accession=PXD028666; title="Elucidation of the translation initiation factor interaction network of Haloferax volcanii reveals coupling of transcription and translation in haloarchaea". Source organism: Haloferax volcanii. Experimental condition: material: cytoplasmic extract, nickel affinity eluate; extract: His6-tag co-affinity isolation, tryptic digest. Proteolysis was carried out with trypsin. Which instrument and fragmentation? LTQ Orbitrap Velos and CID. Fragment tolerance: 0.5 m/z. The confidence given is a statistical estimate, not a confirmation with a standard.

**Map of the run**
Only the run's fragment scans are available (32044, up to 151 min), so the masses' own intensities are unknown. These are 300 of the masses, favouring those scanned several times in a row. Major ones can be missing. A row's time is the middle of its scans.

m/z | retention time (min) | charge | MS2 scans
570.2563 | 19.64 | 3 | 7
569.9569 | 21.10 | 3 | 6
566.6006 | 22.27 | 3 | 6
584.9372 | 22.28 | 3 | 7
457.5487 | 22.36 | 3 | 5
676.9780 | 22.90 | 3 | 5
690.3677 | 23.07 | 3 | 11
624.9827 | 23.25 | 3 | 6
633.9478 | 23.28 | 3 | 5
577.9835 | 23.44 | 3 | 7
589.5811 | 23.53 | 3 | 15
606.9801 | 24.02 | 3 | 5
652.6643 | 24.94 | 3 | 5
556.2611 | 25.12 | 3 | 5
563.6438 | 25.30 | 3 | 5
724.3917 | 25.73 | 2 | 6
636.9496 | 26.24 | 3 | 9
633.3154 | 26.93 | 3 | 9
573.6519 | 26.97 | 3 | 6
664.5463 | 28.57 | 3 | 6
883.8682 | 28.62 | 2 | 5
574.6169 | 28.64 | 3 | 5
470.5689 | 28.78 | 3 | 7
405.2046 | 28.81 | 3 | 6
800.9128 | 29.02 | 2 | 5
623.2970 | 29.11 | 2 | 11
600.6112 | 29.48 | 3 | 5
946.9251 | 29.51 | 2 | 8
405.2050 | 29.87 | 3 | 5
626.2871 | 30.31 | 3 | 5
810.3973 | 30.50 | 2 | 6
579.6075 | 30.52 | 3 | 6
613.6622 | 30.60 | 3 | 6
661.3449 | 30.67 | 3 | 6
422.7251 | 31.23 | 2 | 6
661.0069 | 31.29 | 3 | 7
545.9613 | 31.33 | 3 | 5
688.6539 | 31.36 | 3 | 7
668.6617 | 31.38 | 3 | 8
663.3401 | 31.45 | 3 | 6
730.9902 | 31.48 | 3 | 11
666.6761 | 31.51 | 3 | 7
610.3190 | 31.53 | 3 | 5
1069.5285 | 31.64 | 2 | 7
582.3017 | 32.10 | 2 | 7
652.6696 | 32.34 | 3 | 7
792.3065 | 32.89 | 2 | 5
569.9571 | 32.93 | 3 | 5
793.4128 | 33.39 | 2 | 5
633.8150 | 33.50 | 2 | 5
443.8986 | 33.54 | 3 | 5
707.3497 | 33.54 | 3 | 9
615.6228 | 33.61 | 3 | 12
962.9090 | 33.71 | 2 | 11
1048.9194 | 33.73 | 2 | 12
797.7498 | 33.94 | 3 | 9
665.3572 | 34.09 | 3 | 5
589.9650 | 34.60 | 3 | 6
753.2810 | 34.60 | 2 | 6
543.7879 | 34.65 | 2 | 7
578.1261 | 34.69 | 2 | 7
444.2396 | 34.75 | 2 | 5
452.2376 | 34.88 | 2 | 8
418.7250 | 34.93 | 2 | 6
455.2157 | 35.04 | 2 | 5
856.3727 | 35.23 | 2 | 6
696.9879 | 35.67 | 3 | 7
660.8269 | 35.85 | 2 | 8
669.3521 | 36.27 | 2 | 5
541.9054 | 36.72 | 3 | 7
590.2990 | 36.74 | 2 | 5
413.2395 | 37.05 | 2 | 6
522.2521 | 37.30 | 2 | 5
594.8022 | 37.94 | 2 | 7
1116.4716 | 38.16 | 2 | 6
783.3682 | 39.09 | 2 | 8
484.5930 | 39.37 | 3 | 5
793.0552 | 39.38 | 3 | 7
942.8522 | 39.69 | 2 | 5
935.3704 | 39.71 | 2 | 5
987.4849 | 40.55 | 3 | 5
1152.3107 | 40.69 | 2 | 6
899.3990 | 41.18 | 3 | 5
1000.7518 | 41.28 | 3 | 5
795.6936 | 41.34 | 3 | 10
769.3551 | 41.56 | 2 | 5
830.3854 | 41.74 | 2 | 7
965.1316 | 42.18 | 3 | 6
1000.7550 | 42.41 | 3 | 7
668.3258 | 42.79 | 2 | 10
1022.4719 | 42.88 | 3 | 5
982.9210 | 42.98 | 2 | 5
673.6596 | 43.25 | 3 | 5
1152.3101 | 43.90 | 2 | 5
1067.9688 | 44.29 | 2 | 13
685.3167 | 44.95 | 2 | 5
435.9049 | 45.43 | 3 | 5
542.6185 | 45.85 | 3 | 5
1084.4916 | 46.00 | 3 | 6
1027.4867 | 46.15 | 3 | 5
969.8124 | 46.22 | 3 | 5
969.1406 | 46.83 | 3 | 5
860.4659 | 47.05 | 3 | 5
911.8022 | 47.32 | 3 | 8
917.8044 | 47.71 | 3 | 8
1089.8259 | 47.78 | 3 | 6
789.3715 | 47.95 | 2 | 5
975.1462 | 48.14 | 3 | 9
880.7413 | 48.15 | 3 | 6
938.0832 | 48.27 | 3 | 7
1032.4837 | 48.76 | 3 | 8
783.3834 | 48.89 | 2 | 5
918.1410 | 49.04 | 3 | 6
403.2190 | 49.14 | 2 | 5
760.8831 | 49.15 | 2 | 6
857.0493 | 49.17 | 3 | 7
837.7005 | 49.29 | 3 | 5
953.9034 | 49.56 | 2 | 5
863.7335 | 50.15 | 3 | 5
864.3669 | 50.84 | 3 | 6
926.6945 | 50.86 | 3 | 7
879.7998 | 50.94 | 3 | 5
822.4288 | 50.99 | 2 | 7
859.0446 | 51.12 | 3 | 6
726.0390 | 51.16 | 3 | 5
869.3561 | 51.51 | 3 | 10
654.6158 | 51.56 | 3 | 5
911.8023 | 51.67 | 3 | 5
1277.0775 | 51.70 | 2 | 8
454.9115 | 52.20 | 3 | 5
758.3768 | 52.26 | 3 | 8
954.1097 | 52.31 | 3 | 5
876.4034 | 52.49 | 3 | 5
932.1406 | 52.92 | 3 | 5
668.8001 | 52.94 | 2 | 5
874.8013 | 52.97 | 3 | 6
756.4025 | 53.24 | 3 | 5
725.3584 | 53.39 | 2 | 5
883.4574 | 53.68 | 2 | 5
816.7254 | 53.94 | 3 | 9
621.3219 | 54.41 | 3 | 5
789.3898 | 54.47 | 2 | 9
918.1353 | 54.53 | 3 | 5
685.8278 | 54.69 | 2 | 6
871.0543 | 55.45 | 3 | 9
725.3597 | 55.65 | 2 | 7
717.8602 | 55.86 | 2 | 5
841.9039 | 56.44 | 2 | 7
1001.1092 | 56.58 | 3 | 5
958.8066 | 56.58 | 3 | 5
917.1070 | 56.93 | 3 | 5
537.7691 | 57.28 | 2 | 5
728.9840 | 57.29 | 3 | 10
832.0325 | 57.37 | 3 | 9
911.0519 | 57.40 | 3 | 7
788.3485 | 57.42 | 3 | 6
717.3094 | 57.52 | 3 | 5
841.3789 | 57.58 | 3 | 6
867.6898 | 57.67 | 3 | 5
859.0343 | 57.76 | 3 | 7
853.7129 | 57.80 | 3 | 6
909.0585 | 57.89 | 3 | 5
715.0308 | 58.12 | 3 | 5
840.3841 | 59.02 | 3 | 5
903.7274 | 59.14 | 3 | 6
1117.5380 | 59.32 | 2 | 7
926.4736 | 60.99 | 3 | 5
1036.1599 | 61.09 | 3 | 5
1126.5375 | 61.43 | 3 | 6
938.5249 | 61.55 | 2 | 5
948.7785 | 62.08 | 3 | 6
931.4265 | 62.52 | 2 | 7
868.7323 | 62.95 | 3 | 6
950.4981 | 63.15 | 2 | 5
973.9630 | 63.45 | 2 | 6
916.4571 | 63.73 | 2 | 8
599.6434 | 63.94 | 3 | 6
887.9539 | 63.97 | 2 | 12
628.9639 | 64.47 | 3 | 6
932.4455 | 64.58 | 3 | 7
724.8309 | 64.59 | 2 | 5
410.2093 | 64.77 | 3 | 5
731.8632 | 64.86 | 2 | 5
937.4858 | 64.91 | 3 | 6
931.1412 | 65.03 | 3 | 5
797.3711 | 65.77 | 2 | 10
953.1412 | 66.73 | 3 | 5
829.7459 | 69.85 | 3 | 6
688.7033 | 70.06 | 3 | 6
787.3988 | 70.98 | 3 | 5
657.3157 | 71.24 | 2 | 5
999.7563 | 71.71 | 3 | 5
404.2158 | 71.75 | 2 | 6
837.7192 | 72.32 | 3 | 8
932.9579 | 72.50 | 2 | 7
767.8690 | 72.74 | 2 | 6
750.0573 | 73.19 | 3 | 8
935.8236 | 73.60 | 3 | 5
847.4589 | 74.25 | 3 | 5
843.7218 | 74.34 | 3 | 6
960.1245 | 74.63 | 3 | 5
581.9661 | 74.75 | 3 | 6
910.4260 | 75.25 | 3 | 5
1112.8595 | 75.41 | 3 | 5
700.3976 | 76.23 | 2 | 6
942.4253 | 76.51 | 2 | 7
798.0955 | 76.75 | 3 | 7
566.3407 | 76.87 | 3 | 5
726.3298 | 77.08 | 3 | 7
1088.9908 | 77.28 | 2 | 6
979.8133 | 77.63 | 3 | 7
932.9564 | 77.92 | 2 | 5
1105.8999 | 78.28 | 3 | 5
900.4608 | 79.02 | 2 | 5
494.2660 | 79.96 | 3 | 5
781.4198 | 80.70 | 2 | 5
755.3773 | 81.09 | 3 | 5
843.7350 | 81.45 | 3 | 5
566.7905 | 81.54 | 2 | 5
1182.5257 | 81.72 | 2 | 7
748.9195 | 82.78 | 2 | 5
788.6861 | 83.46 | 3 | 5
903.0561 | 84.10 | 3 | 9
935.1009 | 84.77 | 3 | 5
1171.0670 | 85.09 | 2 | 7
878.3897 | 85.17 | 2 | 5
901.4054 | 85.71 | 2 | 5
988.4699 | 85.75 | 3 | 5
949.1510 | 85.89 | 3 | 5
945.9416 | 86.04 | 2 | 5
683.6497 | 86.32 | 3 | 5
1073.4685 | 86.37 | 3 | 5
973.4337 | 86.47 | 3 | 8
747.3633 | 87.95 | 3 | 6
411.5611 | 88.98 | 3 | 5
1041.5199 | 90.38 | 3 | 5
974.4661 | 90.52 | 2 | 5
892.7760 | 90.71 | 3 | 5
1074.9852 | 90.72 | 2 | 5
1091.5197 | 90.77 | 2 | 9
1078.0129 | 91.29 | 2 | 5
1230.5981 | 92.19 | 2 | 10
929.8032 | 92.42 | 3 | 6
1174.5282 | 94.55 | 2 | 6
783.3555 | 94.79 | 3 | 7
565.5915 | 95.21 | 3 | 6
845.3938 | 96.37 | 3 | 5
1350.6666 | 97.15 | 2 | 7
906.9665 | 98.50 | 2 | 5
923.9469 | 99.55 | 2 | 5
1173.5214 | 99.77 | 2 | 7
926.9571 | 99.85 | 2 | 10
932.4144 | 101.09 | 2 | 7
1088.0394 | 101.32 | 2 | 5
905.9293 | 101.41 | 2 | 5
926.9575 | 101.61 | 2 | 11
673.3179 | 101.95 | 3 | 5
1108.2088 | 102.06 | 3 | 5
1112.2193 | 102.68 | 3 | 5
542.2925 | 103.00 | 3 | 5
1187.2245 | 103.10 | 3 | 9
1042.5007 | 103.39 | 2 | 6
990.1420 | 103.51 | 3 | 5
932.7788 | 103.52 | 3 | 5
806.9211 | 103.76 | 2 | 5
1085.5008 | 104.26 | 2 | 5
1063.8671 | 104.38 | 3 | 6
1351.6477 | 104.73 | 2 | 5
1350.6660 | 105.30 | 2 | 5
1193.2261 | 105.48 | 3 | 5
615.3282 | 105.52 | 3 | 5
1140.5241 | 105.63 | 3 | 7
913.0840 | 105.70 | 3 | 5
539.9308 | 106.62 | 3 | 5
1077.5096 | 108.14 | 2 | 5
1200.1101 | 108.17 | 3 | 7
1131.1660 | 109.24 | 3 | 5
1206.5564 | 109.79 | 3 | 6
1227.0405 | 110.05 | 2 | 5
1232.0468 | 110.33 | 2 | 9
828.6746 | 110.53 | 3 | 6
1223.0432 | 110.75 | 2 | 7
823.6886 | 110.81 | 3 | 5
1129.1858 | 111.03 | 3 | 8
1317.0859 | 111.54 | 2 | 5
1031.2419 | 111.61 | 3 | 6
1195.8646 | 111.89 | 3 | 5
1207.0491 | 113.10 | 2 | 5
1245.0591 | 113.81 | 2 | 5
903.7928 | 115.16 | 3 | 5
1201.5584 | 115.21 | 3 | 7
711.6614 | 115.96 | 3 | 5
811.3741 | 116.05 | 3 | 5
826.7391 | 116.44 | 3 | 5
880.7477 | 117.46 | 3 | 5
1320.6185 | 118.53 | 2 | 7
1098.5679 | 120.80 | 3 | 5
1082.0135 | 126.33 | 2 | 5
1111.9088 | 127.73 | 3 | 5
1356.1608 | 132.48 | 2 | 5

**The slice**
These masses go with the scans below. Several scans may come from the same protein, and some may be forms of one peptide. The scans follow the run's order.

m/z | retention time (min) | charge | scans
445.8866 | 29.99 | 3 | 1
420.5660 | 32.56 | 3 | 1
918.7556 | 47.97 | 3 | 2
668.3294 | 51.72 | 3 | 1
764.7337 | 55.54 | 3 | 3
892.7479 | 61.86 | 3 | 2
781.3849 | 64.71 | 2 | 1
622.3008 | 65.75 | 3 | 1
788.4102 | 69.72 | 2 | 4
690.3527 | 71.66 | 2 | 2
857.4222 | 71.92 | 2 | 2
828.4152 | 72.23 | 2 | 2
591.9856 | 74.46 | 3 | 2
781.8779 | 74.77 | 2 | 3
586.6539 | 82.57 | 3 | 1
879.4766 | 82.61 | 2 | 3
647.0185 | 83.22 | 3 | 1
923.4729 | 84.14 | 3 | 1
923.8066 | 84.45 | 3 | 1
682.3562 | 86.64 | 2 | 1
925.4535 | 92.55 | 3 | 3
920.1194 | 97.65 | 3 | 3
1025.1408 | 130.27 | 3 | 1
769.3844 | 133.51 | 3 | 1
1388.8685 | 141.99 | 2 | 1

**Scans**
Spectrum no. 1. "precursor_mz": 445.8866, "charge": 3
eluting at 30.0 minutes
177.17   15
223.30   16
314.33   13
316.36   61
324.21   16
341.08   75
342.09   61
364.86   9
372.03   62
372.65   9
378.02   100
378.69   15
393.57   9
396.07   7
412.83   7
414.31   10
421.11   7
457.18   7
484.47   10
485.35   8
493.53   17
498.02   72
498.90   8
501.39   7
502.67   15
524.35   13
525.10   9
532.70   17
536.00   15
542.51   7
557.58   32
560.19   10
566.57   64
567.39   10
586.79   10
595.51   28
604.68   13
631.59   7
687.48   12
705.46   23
Peptide: GFHTFDADRAAK, probability 99%
Peaks accounted for:
177.17 → a2
223.30 → y4++
316.36 → y6++
378.02 → y10+++
498.02 → y9++
524.35 → b9++
560.19 → y5
566.57 → y10++
595.51 → b11++

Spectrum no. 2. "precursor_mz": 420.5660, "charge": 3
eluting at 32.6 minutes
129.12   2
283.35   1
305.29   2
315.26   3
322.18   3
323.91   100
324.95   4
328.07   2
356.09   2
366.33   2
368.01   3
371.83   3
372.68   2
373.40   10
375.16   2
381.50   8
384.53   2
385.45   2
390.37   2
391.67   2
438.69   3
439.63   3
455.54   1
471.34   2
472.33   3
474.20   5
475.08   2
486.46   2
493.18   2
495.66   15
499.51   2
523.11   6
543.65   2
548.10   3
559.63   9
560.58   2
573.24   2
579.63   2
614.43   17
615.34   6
Peptide: AAKLDDPARFR, probability 99%
Peaks accounted for:
322.18 → y2
323.91 → y5++
373.40 → y9+++
381.50 → y6++
384.53 → b4
495.66 → y8++
499.51 → b5
559.63 → y9++
614.43 → b6
615.34 → b6 M+1

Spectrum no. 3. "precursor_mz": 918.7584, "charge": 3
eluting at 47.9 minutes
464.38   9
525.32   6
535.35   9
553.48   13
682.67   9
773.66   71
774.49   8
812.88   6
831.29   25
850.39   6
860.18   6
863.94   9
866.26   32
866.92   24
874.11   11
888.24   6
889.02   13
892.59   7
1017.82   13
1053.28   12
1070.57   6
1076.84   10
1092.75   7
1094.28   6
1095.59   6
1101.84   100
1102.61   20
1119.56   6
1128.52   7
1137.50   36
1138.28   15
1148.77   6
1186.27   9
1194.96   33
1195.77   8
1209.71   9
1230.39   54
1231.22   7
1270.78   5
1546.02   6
Peptide: TGHADAPVDDDDSQTRGETAVGVVADR, probability 90%
Peaks accounted for:
464.38 → b5-H2O
535.35 → b6-H2O
553.48 → b6
773.66 → y15++
831.29 → y16++
866.26 → y25+++
1053.28 → y20++
1092.75 → y21-H2O++
1101.84 → y21++
1137.50 → y22++
1194.96 → y23++
1209.71 → b12
1230.39 → y24++
1546.02 → y15

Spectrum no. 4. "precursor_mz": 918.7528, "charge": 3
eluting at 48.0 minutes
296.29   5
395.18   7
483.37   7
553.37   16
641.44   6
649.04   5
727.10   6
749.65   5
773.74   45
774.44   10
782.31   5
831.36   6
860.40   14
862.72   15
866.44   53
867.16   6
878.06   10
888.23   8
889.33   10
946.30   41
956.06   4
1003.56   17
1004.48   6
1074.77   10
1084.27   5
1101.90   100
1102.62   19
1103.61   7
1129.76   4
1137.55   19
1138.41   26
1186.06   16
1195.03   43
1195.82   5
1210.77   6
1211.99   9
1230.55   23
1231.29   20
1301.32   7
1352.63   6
Same precursor as scan 3 and at about the same time. Shared peaks include scan 3's b6, y15++, y16++, y21++, y23++, y24++ and y25+++.
Peptide: TGHADAPVDDDDSQTRGETAVGVVADR, probability 90%
Peaks accounted for:
296.29 → b3
553.37 → b6
649.04 → b13++
773.74 → y15++
831.36 → y16++
866.44 → y25+++
888.23 → y17++
946.30 → y18++
1003.56 → y19++
1101.90 → y21++
1195.03 → y23++
1230.55 → y24++

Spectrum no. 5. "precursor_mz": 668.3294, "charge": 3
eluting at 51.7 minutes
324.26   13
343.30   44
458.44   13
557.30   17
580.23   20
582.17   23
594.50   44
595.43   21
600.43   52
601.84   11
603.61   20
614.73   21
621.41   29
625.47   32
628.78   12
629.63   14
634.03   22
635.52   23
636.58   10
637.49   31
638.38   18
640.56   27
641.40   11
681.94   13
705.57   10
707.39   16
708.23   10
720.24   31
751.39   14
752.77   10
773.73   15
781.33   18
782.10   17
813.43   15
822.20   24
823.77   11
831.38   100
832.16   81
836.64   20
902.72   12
Peptide: GFHTFDADRAAKLDDPAR, probability 90%
Peaks accounted for:
343.30 → y3
557.30 → y10++
600.43 → y16+++
614.73 → y11++
773.73 → b14++
781.33 → y14++
831.38 → y15++ or b15++

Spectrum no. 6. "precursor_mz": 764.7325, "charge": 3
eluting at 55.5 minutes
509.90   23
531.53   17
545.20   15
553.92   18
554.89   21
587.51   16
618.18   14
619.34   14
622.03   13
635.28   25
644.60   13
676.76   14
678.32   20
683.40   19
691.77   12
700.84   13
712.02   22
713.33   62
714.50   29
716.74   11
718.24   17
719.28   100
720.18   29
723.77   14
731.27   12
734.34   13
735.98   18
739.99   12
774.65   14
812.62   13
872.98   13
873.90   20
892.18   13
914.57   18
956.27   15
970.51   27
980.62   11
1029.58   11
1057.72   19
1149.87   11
Peptide: no confident match

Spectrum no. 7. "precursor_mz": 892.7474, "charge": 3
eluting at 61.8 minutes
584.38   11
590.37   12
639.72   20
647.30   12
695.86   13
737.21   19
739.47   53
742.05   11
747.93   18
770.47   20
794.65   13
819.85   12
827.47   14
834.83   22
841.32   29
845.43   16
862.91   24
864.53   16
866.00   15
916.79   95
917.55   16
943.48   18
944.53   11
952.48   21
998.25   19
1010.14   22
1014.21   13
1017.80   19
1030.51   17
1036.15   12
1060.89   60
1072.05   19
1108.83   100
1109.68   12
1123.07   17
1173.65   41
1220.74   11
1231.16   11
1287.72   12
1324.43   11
Peptide: TDDEPTDAPEQSPLEHQEAPTGLAK, probability 90%
Peaks accounted for:
647.30 → y12++
695.86 → y13++
739.47 → y14++ or y21+++
845.43 → b8
916.79 → y17++
952.48 → y18++
1108.83 → y21++

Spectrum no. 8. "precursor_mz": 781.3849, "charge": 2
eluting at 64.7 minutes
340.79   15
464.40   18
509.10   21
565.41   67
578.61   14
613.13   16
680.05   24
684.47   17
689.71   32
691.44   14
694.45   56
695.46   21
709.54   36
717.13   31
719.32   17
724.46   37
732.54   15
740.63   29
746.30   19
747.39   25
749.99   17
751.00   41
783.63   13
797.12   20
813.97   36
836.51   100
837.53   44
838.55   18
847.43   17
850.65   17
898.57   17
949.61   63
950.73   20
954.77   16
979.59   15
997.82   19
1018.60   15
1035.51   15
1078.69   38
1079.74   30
Peptide: AIGNGAELAAETGMTR, probability 99%
Peaks accounted for:
464.40 → y4
565.41 → y5
689.71 → y14++
694.45 → y6
695.46 → y6 M+1
747.39 → y7-H2O
836.51 → y8
837.53 → y8 M+1
850.65 → b10-H2O
949.61 → y9
950.73 → y9 M+1
979.59 → b11-H2O
1078.69 → y10
1079.74 → y10 M+1

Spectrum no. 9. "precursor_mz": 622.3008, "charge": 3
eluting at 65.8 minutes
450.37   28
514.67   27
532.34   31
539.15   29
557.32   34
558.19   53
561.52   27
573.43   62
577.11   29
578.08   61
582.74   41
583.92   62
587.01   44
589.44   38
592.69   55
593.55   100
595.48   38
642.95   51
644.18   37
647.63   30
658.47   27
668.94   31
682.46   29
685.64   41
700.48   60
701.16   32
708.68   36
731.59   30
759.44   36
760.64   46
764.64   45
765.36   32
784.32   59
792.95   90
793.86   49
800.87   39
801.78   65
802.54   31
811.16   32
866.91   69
Peptide: no confident match

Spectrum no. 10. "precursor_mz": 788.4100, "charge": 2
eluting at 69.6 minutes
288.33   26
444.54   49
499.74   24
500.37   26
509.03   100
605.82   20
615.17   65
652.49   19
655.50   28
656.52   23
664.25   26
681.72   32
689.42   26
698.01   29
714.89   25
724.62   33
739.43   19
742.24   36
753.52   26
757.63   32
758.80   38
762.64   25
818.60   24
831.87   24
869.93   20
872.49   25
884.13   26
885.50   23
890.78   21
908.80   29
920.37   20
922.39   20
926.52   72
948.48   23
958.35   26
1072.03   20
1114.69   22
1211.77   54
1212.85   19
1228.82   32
Peptide: TFVPDETLNDRLR, probability 85%
Peaks accounted for:
288.33 → y2
444.54 → y3 or y7++
509.03 → y8++
615.17 → y10++
655.50 → y5-H2O or y11-H2O++
689.42 → b6
885.50 → b8-H2O
1114.69 → b10-H2O or y9-NH3
1228.82 → y10

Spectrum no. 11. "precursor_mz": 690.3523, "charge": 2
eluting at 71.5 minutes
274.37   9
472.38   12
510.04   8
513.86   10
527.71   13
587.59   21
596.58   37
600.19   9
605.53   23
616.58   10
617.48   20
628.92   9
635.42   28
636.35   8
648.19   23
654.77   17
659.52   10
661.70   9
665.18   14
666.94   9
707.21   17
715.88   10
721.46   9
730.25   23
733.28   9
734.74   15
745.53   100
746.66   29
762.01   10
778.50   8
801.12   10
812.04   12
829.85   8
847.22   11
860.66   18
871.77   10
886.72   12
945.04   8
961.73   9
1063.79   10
Peptide: AVFTTDPGM(ox)GVIR, probability 99%
Peaks accounted for:
596.58 → y11-H2O++
605.53 → y11++
617.48 → b6-H2O
635.42 → b6
636.35 → b6 M+1
745.53 → y7
746.66 → y7 M+1
860.66 → y8
961.73 → y9

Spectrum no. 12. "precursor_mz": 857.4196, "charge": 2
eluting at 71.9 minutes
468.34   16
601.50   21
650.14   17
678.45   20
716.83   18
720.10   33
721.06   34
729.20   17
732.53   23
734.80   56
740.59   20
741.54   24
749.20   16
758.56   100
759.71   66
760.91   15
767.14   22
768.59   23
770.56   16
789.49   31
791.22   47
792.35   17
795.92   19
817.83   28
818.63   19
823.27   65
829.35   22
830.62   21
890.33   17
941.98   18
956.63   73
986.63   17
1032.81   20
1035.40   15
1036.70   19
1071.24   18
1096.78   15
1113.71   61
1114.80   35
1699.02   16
Peptide: LVREPYPEEPADALD, probability 90%
Peaks accounted for:
601.50 → y6
734.80 → b13++
740.59 → b6-H2O
741.54 → b6-NH3
758.56 → b6
791.22 → b14++
956.63 → y9
1096.78 → b9-NH3
1113.71 → b9
1114.80 → b9 M+1

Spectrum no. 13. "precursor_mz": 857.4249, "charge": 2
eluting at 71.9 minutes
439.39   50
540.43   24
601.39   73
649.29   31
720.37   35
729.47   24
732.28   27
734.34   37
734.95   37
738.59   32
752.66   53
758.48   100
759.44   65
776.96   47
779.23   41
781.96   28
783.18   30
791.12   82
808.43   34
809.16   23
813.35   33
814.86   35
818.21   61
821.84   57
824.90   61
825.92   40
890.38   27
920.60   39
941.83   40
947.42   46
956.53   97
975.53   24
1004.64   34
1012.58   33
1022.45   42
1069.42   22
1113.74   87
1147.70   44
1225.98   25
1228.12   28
Same precursor as scan 12 and at about the same time. The peaks in common include that scan's b6, b9, y6 and y9.
Peptide: LVREPYPEEPADALD, probability 90%
Peaks accounted for:
601.39 → y6
758.48 → b6
956.53 → y9
1113.74 → b9

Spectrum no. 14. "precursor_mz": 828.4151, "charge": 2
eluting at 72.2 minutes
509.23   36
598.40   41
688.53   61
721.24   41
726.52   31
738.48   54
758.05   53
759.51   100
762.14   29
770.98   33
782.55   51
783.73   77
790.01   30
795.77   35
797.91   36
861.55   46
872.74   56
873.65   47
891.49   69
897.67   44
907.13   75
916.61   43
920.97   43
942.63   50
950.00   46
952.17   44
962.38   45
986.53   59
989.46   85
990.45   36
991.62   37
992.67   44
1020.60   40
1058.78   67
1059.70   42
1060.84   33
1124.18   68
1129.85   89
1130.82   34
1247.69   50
Peptide: (pyro)-QATKDAGEIAGLDVER, probability 90%
Peaks accounted for:
598.40 → b6
688.53 → y6
759.51 → y7
872.74 → y8
897.67 → b9
1058.78 → y10
1059.70 → y10 M+1
1129.85 → y11
1130.82 → y11 M+1

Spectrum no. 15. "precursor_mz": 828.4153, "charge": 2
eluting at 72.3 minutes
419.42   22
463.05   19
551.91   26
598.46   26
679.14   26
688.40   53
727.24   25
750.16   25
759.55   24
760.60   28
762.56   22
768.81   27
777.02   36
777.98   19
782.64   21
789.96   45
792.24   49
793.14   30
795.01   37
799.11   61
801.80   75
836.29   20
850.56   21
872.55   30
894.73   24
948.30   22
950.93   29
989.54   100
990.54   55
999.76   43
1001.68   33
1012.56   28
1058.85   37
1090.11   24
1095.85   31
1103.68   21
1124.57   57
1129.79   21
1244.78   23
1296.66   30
The same precursor as scan 14 and at about the same time. Shared peaks include scan 14's b6, y6, y7, y8, y10 and y11.
Peptide: (pyro)-QATKDAGEIAGLDVER, probability 90%
Peaks accounted for:
598.46 → b6
688.40 → y6
759.55 → y7
872.55 → y8
1001.68 → y9
1058.85 → y10
1129.79 → y11
1244.78 → y12

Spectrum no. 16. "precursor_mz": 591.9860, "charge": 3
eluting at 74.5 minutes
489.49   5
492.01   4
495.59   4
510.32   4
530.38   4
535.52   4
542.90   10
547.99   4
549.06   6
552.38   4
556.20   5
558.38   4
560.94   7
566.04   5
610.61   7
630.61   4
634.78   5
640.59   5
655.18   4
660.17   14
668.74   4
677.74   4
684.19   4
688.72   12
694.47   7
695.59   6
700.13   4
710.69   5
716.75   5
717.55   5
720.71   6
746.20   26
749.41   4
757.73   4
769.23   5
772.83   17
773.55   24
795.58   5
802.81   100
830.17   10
Peptide: AVLDERPVVTDITM(ox)AK, probability 90%
Peaks accounted for:
688.72 → y12++
694.47 → y6
746.20 → y13++
802.81 → y14++

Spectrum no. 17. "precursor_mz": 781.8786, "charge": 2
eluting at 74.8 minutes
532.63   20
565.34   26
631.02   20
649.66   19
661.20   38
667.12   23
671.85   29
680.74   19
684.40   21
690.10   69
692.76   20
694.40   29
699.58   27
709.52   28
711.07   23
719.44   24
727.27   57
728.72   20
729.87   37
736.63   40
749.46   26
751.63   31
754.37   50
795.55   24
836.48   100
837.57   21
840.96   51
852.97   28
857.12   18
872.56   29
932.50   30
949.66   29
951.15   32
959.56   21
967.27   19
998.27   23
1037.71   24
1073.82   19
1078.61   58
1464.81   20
Relative to scan 8, the neutral mass is about 0.99 Da heavier. The peaks in common include that scan's y5, y6, y8, y9, y10 and y14++.
Peptide: AIGN(deam)GAELAAETGMTR, probability 85%
Peaks accounted for:
565.34 → y5
661.20 → y13++
690.10 → y14++
694.40 → y6
709.52 → b8-H2O
836.48 → y8
837.57 → y8 M+1
932.50 → y9-NH3
949.66 → y9
1078.61 → y10

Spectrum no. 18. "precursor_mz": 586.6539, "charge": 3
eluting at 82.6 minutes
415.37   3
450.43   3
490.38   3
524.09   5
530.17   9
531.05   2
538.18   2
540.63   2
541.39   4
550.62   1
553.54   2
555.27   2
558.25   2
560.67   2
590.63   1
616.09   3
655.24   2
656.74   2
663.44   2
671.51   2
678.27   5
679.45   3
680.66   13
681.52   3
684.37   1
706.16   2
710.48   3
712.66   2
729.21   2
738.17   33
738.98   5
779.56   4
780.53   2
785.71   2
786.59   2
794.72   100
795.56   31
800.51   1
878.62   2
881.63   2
Relative to scan 16, the neutral mass is about 16.00 Da lighter. Moved by the same mass, divided by the ion's charge: scan 16's y12++ to 680.66, y13++ to 738.17, y14++ to 794.72.
Peptide: AVLDERPVVTDITMAK, probability 99%
Peaks accounted for:
450.43 → y4
490.38 → b9++
530.17 → y14+++
616.09 → y11++
680.66 → y12++
738.17 → y13++
779.56 → y7
780.53 → y7 M+1
794.72 → y14++

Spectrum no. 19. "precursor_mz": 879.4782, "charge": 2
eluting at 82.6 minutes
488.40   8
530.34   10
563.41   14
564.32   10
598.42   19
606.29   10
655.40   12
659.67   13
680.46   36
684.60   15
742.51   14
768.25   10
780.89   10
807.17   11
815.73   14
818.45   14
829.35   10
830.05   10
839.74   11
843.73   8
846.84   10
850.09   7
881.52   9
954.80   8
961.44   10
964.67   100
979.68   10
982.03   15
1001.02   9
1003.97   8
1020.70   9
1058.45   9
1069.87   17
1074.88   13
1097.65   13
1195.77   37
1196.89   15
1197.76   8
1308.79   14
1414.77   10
Peptide: AVLDERPVVTDITMAK, probability 90%
Peaks accounted for:
563.41 → y5
598.42 → b11++
680.46 → y12++
684.60 → b6
979.68 → b9
1195.77 → b11
1196.89 → b11 M+1
1308.79 → b12

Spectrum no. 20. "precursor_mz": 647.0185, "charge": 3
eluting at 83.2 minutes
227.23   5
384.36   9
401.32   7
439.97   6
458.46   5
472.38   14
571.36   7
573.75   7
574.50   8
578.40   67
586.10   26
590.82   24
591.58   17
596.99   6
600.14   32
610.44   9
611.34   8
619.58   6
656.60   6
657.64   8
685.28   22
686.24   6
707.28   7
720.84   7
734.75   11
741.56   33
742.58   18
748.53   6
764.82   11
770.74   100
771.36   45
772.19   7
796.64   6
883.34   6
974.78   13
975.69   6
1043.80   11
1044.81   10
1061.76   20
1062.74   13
Peptide: FVSREELLSHLGVAPER, probability 99%
Peaks accounted for:
384.36 → y3-NH3
401.32 → y3
439.97 → y8++
472.38 → y4
571.36 → y5
590.82 → b10-H2O++
600.14 → b10++
610.44 → y6-H2O
619.58 → b5
656.60 → b11++
685.28 → b12++
734.75 → b13++
741.56 → y7
742.58 → y7 M+1
748.53 → b6
883.34 → b16++
974.78 → b8
975.69 → b8 M+1
1043.80 → b9-H2O
1061.76 → b9
1062.74 → b9 M+1

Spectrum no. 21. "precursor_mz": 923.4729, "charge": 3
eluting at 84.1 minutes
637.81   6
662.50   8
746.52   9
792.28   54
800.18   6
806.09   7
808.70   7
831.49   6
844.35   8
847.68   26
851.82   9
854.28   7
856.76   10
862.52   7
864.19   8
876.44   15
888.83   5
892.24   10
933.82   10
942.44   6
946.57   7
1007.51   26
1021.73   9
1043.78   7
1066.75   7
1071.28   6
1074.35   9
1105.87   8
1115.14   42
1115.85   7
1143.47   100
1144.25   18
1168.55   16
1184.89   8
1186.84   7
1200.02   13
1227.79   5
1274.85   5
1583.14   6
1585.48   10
Peptide: ALGEIGSEEATQPIANKLVTENDNVR, probability 90%
Peaks accounted for:
746.52 → y6
792.28 → y14++
847.68 → y7
862.52 → y24+++
942.44 → y17++
946.57 → y8
1071.28 → y19++
1105.87 → y20-H2O++
1143.47 → y21++
1186.84 → b12
1200.02 → y22++
1583.14 → y14

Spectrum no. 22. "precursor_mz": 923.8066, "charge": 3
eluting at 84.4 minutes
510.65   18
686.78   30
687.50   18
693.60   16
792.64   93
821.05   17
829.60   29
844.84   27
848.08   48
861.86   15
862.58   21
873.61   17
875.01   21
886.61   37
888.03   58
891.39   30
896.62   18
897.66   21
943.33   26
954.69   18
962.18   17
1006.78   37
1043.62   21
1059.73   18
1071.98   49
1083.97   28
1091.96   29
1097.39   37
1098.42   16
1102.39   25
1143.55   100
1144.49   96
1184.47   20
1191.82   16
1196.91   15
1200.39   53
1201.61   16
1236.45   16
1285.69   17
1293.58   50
Peptide: ALGEIGSEEATQPIANKLVTEN(deam)DNVR, probability 40%; else ALGEIGSEEATQPIANKLVTENDN(deam)VR, probability 25%; else ALGEIGSEEATQPIAN(deam)KLVTENDNVR, probability 20%
The site of the modification is ambiguous.
Peaks accounted for (top candidate):
687.50 → y12++
792.64 → y14++
862.58 → y24+++
886.61 → b9
1006.78 → y18++
1071.98 → y19++
1143.55 → y21++
1191.82 → b23++
1200.39 → y22++
1285.69 → y11-NH3
1293.58 → y24++

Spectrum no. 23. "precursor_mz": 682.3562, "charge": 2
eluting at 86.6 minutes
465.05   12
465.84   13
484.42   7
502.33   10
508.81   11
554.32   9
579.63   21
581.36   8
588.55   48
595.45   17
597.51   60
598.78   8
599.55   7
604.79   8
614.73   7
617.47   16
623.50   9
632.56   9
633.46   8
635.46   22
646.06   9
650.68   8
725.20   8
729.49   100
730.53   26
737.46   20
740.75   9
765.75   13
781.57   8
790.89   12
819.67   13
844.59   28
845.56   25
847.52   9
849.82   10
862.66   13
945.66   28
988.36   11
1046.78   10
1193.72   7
Against scan 11, the neutral mass is about 15.99 Da lighter. Recurring here: that scan's b6. Shifted by that mass, divided by the ion's charge: that scan's y7 to 729.49, y8 to 844.59, y9 to 945.66, y11++ to 597.51.
Peptide: AVFTTDPGMGVIR, probability 99%
Peaks accounted for:
502.33 → b5-H2O
588.55 → y11-H2O++
597.51 → y11++
617.47 → b6-H2O
632.56 → y6
635.46 → b6
729.49 → y7
730.53 → y7 M+1
844.59 → y8
945.66 → y9
1046.78 → y10
1193.72 → y11

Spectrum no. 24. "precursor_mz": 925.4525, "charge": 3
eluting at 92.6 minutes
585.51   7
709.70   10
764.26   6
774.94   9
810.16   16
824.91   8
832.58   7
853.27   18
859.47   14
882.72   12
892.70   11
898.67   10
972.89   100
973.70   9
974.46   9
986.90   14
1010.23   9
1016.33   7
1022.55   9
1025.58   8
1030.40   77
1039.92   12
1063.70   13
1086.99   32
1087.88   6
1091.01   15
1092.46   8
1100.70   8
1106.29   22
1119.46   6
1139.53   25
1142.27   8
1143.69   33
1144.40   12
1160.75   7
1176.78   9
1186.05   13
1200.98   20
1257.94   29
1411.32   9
Peptide: M(ox)LNNNLDPEVAERPEDLVVYGGTGR, probability 90%
Peaks accounted for:
709.70 → y13++ or y7
810.16 → y15++
859.47 → y16++
972.89 → y18++
1030.40 → y19++
1086.99 → y20++
1139.53 → b10-NH3
1143.69 → y21++
1200.98 → y22++
1257.94 → y23++

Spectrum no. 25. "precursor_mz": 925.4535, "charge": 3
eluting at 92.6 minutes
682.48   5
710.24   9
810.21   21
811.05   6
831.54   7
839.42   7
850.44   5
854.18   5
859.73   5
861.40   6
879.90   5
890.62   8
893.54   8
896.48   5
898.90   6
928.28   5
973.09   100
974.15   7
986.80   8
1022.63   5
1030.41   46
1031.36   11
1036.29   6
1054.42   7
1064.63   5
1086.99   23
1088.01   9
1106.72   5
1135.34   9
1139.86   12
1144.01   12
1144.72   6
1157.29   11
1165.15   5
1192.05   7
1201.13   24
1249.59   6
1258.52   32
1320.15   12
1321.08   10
The same precursor as scan 24 and at about the same time. Shared peaks include that scan's y15++, y16++, y19++, y20++ and y21++.
Peptide: M(ox)LNNNLDPEVAERPEDLVVYGGTGR, probability 90%
Peaks accounted for:
710.24 → y13++
810.21 → y15++
831.54 → b7
859.73 → y16++
928.28 → b8
1030.41 → y19++
1086.99 → y20++
1144.01 → y21++

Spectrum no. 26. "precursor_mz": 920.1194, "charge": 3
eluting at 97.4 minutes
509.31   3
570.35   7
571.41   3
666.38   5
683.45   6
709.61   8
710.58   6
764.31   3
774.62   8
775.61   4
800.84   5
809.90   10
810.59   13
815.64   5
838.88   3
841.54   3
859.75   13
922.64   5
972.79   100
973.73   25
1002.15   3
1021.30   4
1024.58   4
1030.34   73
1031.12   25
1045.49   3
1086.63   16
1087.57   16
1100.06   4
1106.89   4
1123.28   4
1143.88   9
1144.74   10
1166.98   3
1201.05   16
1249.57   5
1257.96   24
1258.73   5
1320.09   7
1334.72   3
Relative to scan 24, the neutral mass is about 16.00 Da lighter. Shared peaks include that scan's y15++, y16++, y18++, y19++, y20++, y21++, y22++ and y23++.
Peptide: MLNNNLDPEVAERPEDLVVYGGTGR, probability 90%
Peaks accounted for:
774.62 → y14++
809.90 → y15++
859.75 → y16++
972.79 → y18++
1030.34 → y19++
1086.63 → y20++
1143.88 → y21++
1201.05 → y22++
1257.96 → y23++

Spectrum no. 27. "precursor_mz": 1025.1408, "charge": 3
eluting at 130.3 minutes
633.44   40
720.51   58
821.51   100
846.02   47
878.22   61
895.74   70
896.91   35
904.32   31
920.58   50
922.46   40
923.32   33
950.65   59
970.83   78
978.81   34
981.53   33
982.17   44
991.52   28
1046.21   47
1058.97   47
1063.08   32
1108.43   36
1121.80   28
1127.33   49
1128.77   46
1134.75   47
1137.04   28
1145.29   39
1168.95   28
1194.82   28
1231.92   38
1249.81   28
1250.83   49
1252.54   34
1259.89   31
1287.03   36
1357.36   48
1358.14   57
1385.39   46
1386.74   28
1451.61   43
Peptide: TERDAYADLGATTQEAMDIAETSMDIVR, probability 90%
Peaks accounted for:
633.44 → y5
720.51 → y6
821.51 → y7
922.46 → b8
950.65 → y8
970.83 → b18++
991.52 → y18++
1127.33 → b21++
1134.75 → y10
1168.95 → b22-H2O++ or b22-NH3++
1249.81 → y11
1287.03 → y24++ or b24++
1451.61 → y13

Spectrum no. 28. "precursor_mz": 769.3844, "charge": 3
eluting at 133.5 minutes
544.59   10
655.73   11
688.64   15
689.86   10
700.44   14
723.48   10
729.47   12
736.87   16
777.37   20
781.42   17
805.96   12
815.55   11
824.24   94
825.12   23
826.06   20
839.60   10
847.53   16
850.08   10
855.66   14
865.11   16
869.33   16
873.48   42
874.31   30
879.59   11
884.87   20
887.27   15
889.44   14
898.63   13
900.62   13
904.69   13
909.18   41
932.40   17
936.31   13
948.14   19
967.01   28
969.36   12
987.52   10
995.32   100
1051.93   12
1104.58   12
Peptide: FGLGDAVSALEAAGFTVTHGETR, probability 90%
Peaks accounted for:
688.64 → y13++
700.44 → y6
781.42 → y7-H2O
824.24 → y16++
873.48 → y17++
900.62 → y8 or y18-NH3++
909.18 → y18++
995.32 → y20++
1104.58 → y10

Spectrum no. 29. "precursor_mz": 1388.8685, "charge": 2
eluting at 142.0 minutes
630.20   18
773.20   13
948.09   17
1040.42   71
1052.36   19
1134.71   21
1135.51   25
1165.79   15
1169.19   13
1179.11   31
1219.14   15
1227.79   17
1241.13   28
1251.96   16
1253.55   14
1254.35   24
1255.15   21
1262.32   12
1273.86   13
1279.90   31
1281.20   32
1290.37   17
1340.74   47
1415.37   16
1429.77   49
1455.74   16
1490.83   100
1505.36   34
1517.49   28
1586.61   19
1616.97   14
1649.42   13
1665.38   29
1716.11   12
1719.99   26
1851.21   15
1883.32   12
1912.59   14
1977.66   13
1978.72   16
Peptide: no confident match

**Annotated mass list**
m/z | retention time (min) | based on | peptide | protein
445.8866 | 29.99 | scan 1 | GFHTFDADRAAK | Methyltransferase domain-containing protein (A0A8T5CCJ3)
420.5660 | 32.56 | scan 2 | AAKLDDPARFR | Methyltransferase domain-containing protein (A0A8T5CCJ3)
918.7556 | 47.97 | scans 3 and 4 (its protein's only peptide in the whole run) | TGHADAPVDDDDSQTRGETAVGVVADR | Universal stress protein (A0A8T5C0V1) (rests on one peptide)
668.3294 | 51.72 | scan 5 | GFHTFDADRAAKLDDPAR | Methyltransferase domain-containing protein (A0A8T5CCJ3)
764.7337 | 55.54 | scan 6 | unlabelled | -
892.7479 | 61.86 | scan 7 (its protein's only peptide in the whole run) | TDDEPTDAPEQSPLEHQEAPTGLAK | DUF8160 domain-containing protein (A0A558G505) (rests on one peptide)
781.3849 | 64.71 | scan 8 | AIGNGAELAAETGMTR | Precorrin-8X methylmutase (A0A8T5CIH3)
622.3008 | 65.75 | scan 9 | unlabelled | -
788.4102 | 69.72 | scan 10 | TFVPDETLNDRLR | Precorrin-8X methylmutase (A0A8T5CIH3)
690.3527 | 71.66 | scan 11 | AVFTTDPGM(ox)GVIR | hutU
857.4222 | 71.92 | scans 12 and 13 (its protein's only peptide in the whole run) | LVREPYPEEPADALD | Sulfatase-like hydrolase/transferase (A0A8T5BVP3) (rests on one peptide)
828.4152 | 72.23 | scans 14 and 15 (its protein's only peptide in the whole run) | (pyro)-QATKDAGEIAGLDVER | dnaK (rests on one peptide)
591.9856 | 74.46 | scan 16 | AVLDERPVVTDITM(ox)AK | Precorrin-8X methylmutase (A0A8T5CIH3)
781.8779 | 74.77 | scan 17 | AIGN(deam)GAELAAETGMTR | Precorrin-8X methylmutase (A0A8T5CIH3)
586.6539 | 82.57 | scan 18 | AVLDERPVVTDITMAK | Precorrin-8X methylmutase (A0A8T5CIH3)
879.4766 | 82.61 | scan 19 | AVLDERPVVTDITMAK | Precorrin-8X methylmutase (A0A8T5CIH3)
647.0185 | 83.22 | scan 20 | FVSREELLSHLGVAPER | Methyltransferase domain-containing protein (A0A8T5CCJ3)
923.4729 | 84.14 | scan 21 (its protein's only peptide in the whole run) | ALGEIGSEEATQPIANKLVTENDNVR | HEAT repeat domain-containing protein (A0A6C0UWG2) (rests on one peptide)
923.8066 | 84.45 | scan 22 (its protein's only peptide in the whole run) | ALGEIGSEEATQPIANKLVTEN(deam)DNVR (site uncertain) | HEAT repeat domain-containing protein (A0A6C0UWG2) (rests on one peptide)
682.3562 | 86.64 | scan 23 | AVFTTDPGMGVIR | hutU
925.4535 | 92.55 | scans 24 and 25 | M(ox)LNNNLDPEVAERPEDLVVYGGTGR | hutU
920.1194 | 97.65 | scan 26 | MLNNNLDPEVAERPEDLVVYGGTGR | hutU
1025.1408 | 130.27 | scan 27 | TERDAYADLGATTQEAMDIAETSMDIVR | Precorrin-8X methylmutase (A0A8T5CIH3)
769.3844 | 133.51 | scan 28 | FGLGDAVSALEAAGFTVTHGETR | Methyltransferase domain-containing protein (A0A8T5CCJ3)
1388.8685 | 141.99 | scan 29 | unlabelled | -

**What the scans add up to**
- Scans 1, 2, 5, 20 and 28: 5 peptides of Methyltransferase domain-containing protein (G3A49_10790, A0A8T5CCJ3). These scans cover residues 2-38 and 152-174 of its 184 residues.
- Scans 8, 10, 16, 17, 18, 19 and 27: 4 peptides of Precorrin-8X methylmutase (JK351_02980, A0A8T5CIH3). These scans cover residues 2-42, 71-86 and 101-116 of its 226 residues.
- Scans 11, 23, 24, 25 and 26: 2 peptides of Probable urocanate hydratase (hutU, A0A8T5CG16). These scans cover residues 45-69 and 540-552 of its 620 residues.